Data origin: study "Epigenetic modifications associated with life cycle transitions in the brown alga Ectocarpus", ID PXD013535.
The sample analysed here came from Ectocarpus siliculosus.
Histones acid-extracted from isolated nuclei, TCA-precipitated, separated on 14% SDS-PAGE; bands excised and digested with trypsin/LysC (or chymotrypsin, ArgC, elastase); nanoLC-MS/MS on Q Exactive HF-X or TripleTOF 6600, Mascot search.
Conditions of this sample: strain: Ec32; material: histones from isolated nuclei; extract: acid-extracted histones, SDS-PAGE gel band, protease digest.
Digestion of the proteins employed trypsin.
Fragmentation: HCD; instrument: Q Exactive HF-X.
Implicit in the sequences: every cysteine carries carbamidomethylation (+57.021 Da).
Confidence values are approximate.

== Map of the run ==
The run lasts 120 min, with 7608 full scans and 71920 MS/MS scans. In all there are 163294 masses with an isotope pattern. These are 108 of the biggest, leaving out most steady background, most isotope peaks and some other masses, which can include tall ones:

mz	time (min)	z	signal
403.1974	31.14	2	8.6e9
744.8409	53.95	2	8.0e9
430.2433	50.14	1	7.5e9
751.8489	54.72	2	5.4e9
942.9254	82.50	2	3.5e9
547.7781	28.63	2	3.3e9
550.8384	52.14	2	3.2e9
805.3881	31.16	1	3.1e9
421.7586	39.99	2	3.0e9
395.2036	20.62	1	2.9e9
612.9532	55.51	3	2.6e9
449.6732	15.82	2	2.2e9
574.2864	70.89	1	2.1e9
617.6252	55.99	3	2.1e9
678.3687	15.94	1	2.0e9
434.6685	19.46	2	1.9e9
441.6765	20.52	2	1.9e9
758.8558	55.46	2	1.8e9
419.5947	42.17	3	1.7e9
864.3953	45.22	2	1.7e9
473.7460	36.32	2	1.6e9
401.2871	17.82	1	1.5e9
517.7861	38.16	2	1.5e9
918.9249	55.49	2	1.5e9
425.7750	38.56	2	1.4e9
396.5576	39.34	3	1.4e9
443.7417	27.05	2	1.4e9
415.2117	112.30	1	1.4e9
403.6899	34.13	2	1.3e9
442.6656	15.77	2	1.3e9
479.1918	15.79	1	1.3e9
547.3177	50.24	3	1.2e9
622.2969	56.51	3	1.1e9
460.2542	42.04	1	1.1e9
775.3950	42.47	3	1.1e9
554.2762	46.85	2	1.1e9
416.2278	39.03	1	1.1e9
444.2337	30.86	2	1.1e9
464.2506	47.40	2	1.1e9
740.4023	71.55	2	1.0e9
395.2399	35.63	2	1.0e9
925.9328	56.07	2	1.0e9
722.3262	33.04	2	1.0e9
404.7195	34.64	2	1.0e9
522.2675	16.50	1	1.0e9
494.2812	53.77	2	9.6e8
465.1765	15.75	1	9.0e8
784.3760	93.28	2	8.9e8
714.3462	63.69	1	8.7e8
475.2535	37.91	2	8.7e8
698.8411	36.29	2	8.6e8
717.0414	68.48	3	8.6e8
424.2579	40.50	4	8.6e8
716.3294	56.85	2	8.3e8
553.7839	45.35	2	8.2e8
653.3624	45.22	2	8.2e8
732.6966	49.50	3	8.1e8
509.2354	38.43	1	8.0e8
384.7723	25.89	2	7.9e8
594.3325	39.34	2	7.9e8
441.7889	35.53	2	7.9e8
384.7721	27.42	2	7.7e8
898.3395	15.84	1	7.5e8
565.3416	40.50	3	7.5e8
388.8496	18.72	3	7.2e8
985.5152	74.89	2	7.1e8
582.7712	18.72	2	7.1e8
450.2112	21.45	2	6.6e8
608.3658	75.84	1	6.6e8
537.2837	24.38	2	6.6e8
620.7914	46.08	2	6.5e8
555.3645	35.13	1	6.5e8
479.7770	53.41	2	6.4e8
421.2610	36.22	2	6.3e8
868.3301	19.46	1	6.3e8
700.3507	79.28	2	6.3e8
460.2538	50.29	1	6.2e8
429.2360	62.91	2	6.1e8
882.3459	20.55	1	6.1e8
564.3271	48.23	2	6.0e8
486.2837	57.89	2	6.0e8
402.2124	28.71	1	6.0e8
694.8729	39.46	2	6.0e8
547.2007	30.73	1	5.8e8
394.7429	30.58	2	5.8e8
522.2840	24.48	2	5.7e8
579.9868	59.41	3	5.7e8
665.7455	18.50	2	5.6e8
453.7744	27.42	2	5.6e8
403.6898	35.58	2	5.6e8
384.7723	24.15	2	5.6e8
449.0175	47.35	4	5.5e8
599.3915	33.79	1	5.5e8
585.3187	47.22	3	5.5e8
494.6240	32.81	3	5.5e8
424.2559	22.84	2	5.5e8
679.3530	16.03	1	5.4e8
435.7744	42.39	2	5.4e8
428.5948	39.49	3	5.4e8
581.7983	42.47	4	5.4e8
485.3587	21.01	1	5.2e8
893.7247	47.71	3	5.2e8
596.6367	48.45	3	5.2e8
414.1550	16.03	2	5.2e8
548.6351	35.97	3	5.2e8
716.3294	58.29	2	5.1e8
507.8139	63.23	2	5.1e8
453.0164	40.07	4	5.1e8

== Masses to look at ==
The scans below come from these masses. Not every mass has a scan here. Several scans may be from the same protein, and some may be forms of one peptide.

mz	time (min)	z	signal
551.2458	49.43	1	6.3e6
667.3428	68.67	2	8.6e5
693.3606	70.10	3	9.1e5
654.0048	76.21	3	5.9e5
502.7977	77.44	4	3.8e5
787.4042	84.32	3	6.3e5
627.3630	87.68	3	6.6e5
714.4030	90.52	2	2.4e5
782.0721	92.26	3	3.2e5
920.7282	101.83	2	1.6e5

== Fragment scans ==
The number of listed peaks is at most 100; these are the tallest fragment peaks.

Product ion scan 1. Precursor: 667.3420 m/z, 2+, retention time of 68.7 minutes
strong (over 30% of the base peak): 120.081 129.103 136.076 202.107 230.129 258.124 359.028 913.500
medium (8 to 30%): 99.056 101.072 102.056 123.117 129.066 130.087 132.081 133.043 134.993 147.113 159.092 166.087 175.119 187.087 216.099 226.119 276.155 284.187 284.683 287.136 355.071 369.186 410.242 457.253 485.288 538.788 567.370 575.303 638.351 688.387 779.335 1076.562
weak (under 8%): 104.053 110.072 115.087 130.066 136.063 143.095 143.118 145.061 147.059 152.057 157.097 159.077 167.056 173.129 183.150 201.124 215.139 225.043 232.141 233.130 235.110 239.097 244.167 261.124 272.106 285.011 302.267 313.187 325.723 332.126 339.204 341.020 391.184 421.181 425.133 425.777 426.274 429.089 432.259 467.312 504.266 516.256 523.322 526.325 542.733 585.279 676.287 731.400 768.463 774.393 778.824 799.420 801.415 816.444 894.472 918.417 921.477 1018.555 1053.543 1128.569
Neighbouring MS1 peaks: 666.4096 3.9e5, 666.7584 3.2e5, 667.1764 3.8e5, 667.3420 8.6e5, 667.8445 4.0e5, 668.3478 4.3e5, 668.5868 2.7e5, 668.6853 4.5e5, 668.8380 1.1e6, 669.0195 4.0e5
Top hit: AWYPQLALDEK [99%]
From: guanylate kinase (Esi_0182_0008, D8LGX2)
Ions assigned: 147.113 is y1 +K; 276.155 is y2 +E; 391.184 is y3 +D; 504.266 is y4 +L; 575.303 is y5 +A; 688.387 is y6 +L; 816.444 is y7 +Q; 913.500 is y8 +P; 457.253 is y8^2+; 1076.562 is y9 +Y; 538.788 is y9^2+; 258.124 is b2 +AW; 129.103 is y1-H2O; 130.087 is y1-NH3; 799.420 is y7-NH3; 230.129 is a2; 313.187 is internal QLA; 339.204 is internal PQL; 410.242 is internal PQLA; 426.274 is internal QLAL; 523.322 is internal PQLAL; 638.351 is internal PQLALD; 101.072 is immonium Q; 102.056 is immonium E; 136.076 is immonium Y; 159.092 is immonium W

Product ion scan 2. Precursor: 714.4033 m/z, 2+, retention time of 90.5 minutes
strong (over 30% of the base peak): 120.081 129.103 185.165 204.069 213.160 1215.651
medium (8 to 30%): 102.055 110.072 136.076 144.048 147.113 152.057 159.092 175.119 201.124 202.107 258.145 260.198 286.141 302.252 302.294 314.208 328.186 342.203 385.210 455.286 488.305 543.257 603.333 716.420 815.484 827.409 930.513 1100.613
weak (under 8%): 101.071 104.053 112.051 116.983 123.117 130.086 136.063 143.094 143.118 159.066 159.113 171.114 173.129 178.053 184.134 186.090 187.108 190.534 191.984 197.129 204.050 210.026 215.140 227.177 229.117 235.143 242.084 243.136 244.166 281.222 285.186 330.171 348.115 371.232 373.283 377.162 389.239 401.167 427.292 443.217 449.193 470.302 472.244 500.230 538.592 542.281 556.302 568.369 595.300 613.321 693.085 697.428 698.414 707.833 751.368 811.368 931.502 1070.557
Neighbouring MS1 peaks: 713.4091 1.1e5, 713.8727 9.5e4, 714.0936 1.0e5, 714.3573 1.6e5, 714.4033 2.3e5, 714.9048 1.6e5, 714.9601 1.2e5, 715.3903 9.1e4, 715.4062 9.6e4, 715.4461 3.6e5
Top hit: VIDGLDVLDVIEK [99%]
From: Peptidyl-prolyl cis-trans isomerase (Esi_0003_0205, D7FW34)
Ions assigned: 147.113 is y1 +K; 389.239 is y3 +IE; 488.305 is y4 +V; 603.333 is y5 +D; 716.420 is y6 +L; 815.484 is y7 +V; 930.513 is y8 +D; 1100.613 is y10 +GL; 1215.651 is y11 +D; 213.160 is b2 +VI; 328.186 is b3 +D; 385.210 is b4 +G; 613.321 is b6 +LD; 129.103 is y1-H2O; 130.086 is y1-NH3; 258.145 is y2-H2O; 371.232 is y3-H2O; 470.302 is y4-H2O; 698.414 is y6-H2O; 595.300 is b6-H2O; 185.165 is a2; 286.141 is internal IDG; 342.203 is internal VIE; 401.167 is internal DGLD; 443.217 is internal DVLD; 102.055 is immonium E

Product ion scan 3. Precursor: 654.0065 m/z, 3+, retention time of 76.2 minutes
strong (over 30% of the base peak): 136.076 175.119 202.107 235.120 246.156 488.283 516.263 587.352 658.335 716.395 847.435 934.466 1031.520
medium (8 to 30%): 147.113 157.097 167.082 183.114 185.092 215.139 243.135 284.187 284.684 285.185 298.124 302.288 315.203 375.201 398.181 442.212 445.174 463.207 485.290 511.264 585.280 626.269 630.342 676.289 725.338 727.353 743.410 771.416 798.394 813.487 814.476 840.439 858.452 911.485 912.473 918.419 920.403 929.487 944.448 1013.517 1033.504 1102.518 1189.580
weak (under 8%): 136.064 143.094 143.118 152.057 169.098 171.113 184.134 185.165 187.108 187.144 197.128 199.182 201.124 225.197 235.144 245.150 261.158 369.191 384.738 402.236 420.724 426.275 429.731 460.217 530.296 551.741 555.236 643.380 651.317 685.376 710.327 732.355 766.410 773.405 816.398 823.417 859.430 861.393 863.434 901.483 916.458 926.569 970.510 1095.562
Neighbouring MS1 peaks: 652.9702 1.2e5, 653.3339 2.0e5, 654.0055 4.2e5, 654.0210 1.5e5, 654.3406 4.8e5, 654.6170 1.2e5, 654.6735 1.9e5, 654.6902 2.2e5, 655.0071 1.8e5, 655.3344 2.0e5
Top hit: PHYLFISAPSMEVLEAR [99%]
From: guanylate kinase (Esi_0182_0008, D8LGX2)
Ions assigned: 175.119 is y1 +R; 246.156 is y2 +A; 375.201 is y3 +E; 488.283 is y4 +L; 587.352 is y5 +V; 716.395 is y6 +E; 847.435 is y7 +M; 934.466 is y8 +S; 1031.520 is y9 +P; 516.263 is y9^2+; 1189.580 is y11 +SA; 235.120 is b2 +PH; 398.181 is b3 +Y; 511.264 is b4 +L; 658.335 is b5 +F; 771.416 is b6 +I; 858.452 is b7 +S; 429.731 is b7^2+; 929.487 is b8 +A; 916.458 is y8-H2O; 1013.517 is y9-H2O; 773.405 is y14-NH3^2+; 840.439 is b7-H2O; 420.724 is b7-H2O^2+; 911.485 is b8-H2O; 1095.562 is b10-H2O; 630.342 is a5; 157.097 is internal PS-CO; 167.082 is internal PS-H2O; 169.098 is internal AP; 183.114 is internal IS-H2O; 185.092 is internal PS; 201.124 is internal IS; 215.139 is internal LE-CO; 243.135 is internal LE; 261.158 is internal LF; 445.174 is internal PSME; 136.076 is immonium Y

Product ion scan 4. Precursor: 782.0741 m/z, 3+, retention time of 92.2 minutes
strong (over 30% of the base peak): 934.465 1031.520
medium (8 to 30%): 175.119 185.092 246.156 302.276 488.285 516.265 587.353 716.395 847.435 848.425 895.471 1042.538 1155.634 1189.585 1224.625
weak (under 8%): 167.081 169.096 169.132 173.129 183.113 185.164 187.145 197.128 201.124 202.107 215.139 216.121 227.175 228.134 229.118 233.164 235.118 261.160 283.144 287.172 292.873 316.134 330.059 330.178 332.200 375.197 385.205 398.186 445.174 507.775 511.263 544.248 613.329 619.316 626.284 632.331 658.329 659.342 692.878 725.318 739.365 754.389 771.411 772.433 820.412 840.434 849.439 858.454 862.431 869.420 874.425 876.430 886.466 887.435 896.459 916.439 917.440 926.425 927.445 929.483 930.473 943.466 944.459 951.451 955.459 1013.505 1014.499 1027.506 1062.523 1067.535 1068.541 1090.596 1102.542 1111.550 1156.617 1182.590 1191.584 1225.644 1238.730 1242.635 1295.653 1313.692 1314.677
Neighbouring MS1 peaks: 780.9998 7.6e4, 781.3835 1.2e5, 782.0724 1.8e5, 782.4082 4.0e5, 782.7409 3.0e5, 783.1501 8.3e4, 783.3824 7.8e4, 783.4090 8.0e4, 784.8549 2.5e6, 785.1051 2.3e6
Against scan 3, the neutral mass is about 384.20 Da heavier. The peaks in common include scan 3's y4, y5, y6, y7, y8, y9, y9^2+ and y11. Shifted by that mass: that scan's b2 to 619.316 (b6 here), b4 to 895.471 (b8 here), b5 to 1042.538 (b9 here), b6 to 1155.634 (b10 here), b7 to 1242.635 (b11 here).
Top hit: GVLDPHYLFISAPSMEVLEAR [99%]
From: guanylate kinase (Esi_0182_0008, D8LGX2)
Ions assigned: 175.119 is y1 +R; 246.156 is y2 +A; 375.197 is y3 +E; 488.285 is y4 +L; 587.353 is y5 +V; 716.395 is y6 +E; 847.435 is y7 +M; 934.465 is y8 +S; 1031.520 is y9 +P; 516.265 is y9^2+; 1102.542 is y10 +A; 1189.585 is y11 +S; 385.205 is b4; 619.316 is b6 +PH; 895.471 is b8 +YL; 1042.538 is b9 +F; 1155.634 is b10 +I; 1242.635 is b11 +S; 1313.692 is b12 +A; 916.439 is y8-H2O; 917.440 is y8-NH3; 1013.505 is y9-H2O; 1014.499 is y9-NH3; 1224.625 is b11-H2O; 1295.653 is b12-H2O; 167.081 is internal PS-H2O; 169.096 is internal AP; 173.129 is internal IS-CO; 183.113 is internal IS-H2O; 185.092 is internal PS; 201.124 is internal IS; 229.118 is internal LD; 233.164 is internal LF-CO; 235.118 is internal PH; 261.160 is internal LF; 316.134 is internal PSM; 445.174 is internal PSME; 511.263 is internal PHYL

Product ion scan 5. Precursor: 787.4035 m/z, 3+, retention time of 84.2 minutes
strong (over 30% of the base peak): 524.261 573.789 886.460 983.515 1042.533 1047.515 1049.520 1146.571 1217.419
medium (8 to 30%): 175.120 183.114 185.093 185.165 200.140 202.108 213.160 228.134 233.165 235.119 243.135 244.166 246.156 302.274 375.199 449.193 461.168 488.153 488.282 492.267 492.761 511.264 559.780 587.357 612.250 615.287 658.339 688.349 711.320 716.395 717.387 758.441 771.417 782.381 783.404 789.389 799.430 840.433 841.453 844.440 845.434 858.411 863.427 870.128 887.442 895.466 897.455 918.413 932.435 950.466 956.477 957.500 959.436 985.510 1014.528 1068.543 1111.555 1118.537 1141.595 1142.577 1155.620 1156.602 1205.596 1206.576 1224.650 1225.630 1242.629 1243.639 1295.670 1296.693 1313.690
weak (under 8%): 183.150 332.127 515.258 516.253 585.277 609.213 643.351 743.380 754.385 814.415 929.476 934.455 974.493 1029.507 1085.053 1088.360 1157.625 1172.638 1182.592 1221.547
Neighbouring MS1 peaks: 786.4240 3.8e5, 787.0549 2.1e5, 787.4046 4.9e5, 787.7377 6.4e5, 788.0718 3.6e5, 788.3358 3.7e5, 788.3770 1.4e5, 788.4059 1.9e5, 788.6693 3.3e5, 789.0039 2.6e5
Against scan 4, this peptide measures about 15.99 Da heavier. Shared peaks include that scan's b10, b12, y1, y2, y3, y4, y5 and y6. Moved by the same mass, divided by the ion's charge: scan 4's y7 to 863.427, y8 to 950.466, y9 to 1047.515, y9^2+ to 524.261, y10 to 1118.537.
Top hit: GVLDPHYLFISAPSM(+15.99)EVLEAR [99%]
From: guanylate kinase (Esi_0182_0008, D8LGX2)
Ions assigned: 175.120 is y1 +R; 246.156 is y2 +A; 375.199 is y3 +E; 488.282 is y4 +L; 587.357 is y5 +V; 716.395 is y6 +E; 863.427 is y7 +M(+15.99); 950.466 is y8 +S; 1047.515 is y9 +P; 524.261 is y9^2+; 1118.537 is y10 +A; 559.780 is y10^2+; 1205.596 is y11 +S; 782.381 is b7; 895.466 is b8 +L; 1042.533 is b9 +F; 1155.620 is b10 +I; 1313.690 is b12 +SA; 887.442 is b16^2+; 799.430 is y7-CH4SO; 886.460 is y8-CH4SO; 983.515 is y9-CH4SO; 1029.507 is y9-H2O; 515.258 is y9-H2O^2+; 1224.650 is b11-H2O; 1295.670 is b12-H2O; 754.385 is a7; 332.127 is internal PSM(+15.99); 461.168 is internal PSM(+15.99)E; 511.264 is internal PHYL; 658.339 is internal PHYLF; 771.417 is internal PHYLFI

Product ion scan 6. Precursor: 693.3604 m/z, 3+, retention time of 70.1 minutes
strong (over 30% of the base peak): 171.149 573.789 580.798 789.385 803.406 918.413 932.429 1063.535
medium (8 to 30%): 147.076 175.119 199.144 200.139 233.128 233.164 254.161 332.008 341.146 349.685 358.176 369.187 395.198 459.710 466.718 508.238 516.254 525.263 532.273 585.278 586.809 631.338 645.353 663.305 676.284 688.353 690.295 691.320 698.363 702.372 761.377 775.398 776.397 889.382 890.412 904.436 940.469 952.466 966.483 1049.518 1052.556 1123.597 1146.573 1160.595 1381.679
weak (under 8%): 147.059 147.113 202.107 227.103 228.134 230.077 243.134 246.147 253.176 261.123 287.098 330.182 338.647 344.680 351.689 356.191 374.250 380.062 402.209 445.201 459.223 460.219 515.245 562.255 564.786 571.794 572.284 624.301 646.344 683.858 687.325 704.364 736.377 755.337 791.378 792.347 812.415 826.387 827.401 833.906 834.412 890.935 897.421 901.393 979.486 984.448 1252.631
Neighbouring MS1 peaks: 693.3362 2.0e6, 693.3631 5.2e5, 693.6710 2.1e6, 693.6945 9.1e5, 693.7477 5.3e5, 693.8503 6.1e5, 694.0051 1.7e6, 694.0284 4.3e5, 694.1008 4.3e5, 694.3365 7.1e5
Top hit: VVVNDGLEEAYAELKETAK [90%]
From: guanylate kinase (Esi_0182_0008, D8LGX2)
Ions assigned: 147.113 is y1 +K; 1052.556 is y9; 1123.597 is y10 +A; 1252.631 is y11 +E; 1381.679 is y12 +E; 776.397 is y14^2+ +GL; 833.906 is y15^2+ +D; 890.935 is y16^2+ +N; 940.469 is y17^2+ +V; 199.144 is b2 +VV; 966.483 is b18^2+; 200.139 is y2-H2O; 171.149 is a2; 834.412 is y15^2+ iso1

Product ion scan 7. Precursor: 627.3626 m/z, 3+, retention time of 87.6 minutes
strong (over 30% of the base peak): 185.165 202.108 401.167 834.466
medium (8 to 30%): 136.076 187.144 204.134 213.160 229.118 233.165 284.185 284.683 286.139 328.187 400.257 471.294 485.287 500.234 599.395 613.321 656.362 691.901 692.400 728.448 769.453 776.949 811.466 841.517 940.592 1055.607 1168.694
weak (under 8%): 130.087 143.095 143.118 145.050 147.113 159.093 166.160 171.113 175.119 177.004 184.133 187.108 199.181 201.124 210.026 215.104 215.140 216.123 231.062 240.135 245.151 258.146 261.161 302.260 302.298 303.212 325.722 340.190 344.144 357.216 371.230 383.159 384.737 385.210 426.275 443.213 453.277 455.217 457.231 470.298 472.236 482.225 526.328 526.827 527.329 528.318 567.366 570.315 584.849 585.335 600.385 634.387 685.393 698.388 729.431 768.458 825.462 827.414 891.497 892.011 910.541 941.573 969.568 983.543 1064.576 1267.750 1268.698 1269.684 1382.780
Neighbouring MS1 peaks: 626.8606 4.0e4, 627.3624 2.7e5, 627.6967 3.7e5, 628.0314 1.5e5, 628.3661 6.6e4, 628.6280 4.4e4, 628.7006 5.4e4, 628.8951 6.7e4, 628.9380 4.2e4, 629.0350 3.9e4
Relative to scan 2, the neutral mass is about 452.27 Da heavier. Recurring here: scan 2's b2, b3, b4, b6 and y1. Moved by the same mass: that scan's y3 to 841.517 (y8 here), y4 to 940.592 (y9 here), y5 to 1055.607 (y10 here), y6 to 1168.694 (y11 here), y7 to 1267.750 (y12 here).
Top hit: VIDGLDVLDVIEKAPVGK [99%]
From: Peptidyl-prolyl cis-trans isomerase (Esi_0003_0205, D7FW34)
Ions assigned: 147.113 is y1 +K; 204.134 is y2 +G; 400.257 is y4 +PV; 471.294 is y5 +A; 599.395 is y6 +K; 841.517 is y8 +IE; 940.592 is y9 +V; 1055.607 is y10 +D; 1168.694 is y11 +L; 584.849 is y11^2+; 1267.750 is y12 +V; 634.387 is y12^2+; 1382.780 is y13 +D; 691.901 is y13^2+; 776.949 is y15^2+ +GL; 834.466 is y16^2+ +D; 213.160 is b2 +VI; 328.187 is b3 +D; 385.210 is b4 +G; 613.321 is b6 +LD; 825.462 is b8 +VL; 130.087 is y1-NH3; 187.108 is y2-NH3; 185.165 is a2; 357.216 is a4; 143.118 is internal GL-CO; 171.113 is internal GL; 201.124 is internal ID-CO; 215.104 is internal DV; 229.118 is internal ID; 240.135 is internal EK-H2O; 258.146 is internal EK; 286.139 is internal IDG; 371.230 is internal IEK; 401.167 is internal DGLD; 443.213 is internal DVLD; 457.231 is internal DVIE; 470.298 is internal VIEK; 692.400 is y13^2+ iso1

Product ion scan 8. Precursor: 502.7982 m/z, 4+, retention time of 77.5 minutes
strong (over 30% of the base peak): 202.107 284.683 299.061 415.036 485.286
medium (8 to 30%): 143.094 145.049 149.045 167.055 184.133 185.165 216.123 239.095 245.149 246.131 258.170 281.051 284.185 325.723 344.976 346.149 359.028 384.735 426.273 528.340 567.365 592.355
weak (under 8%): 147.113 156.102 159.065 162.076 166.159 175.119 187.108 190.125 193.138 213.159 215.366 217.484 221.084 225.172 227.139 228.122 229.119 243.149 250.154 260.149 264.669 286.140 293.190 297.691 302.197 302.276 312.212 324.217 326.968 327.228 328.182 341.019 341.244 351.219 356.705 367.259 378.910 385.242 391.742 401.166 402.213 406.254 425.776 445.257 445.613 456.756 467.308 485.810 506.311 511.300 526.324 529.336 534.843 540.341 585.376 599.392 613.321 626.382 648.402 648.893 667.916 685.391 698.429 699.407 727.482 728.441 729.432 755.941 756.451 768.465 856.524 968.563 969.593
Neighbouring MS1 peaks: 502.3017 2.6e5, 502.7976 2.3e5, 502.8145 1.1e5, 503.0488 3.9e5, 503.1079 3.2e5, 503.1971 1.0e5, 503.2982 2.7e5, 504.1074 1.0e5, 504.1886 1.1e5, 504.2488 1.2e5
Relative to scan 7, this peptide measures about 128.10 Da heavier. Recurring here: that scan's b2, b3, b6 and y1. Moved by the same mass, divided by the ion's charge: that scan's y5 to 599.392 (y6 here), y6 to 727.482 (y7 here), y8 to 969.593 (y9 here), y11^2+ to 648.893 (y12^2+ here), y12^2+ to 698.429 (y13^2+ here).
Top hit: VIDGLDVLDVIEKAPVGKK [90%]
From: Peptidyl-prolyl cis-trans isomerase (Esi_0003_0205, D7FW34)
Ions assigned: 147.113 is y1 +K; 599.392 is y6; 727.482 is y7 +K; 856.524 is y8 +E; 969.593 is y9 +I; 534.843 is y10^2+ +V; 592.355 is y11^2+ +D; 648.893 is y12^2+ +L; 698.429 is y13^2+ +V; 755.941 is y14^2+ +D; 213.159 is b2 +VI; 328.182 is b3 +D; 613.321 is b6 +GLD; 526.324 is y10-NH3^2+; 185.165 is a2

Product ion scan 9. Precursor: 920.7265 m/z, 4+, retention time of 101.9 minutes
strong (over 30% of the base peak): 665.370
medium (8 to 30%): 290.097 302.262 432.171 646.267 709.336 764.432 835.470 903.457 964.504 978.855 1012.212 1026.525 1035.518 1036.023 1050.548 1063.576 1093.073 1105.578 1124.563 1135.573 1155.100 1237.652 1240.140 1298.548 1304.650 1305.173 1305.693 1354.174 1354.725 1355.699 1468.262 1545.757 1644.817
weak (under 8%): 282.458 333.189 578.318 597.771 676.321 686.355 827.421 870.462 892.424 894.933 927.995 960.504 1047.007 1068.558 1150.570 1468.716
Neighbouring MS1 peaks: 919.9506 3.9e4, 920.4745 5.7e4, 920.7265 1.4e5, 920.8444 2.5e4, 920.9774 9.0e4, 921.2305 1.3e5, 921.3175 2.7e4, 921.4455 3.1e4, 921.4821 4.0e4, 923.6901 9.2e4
Top hit: not identified

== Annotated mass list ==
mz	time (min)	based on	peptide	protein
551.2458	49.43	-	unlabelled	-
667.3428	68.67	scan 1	AWYPQLALDEK	guanylate kinase (D8LGX2)
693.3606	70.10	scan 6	VVVNDGLEEAYAELKETAK	guanylate kinase (D8LGX2)
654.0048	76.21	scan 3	PHYLFISAPSMEVLEAR	guanylate kinase (D8LGX2)
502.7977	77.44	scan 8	VIDGLDVLDVIEKAPVGKK	Peptidyl-prolyl cis-trans isomerase (D7FW34)
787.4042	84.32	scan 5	GVLDPHYLFISAPSM(+15.99)EVLEAR	guanylate kinase (D8LGX2)
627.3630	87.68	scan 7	VIDGLDVLDVIEKAPVGK	Peptidyl-prolyl cis-trans isomerase (D7FW34)
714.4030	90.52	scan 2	VIDGLDVLDVIEK	Peptidyl-prolyl cis-trans isomerase (D7FW34)
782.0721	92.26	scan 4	GVLDPHYLFISAPSMEVLEAR	guanylate kinase (D8LGX2)
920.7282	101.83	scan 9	unlabelled	-

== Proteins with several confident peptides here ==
- Scans 1, 3, 4, 5 and 6: 4 peptides of guanylate kinase (Esi_0182_0008, D8LGX2). These scans cover residues 178-198 and 233-262 of its 271 residues.
- Scans 2, 7 and 8: 3 peptides of Peptidyl-prolyl cis-trans isomerase (Esi_0003_0205, D7FW34). These scans cover residues 121-139 of its 161 residues.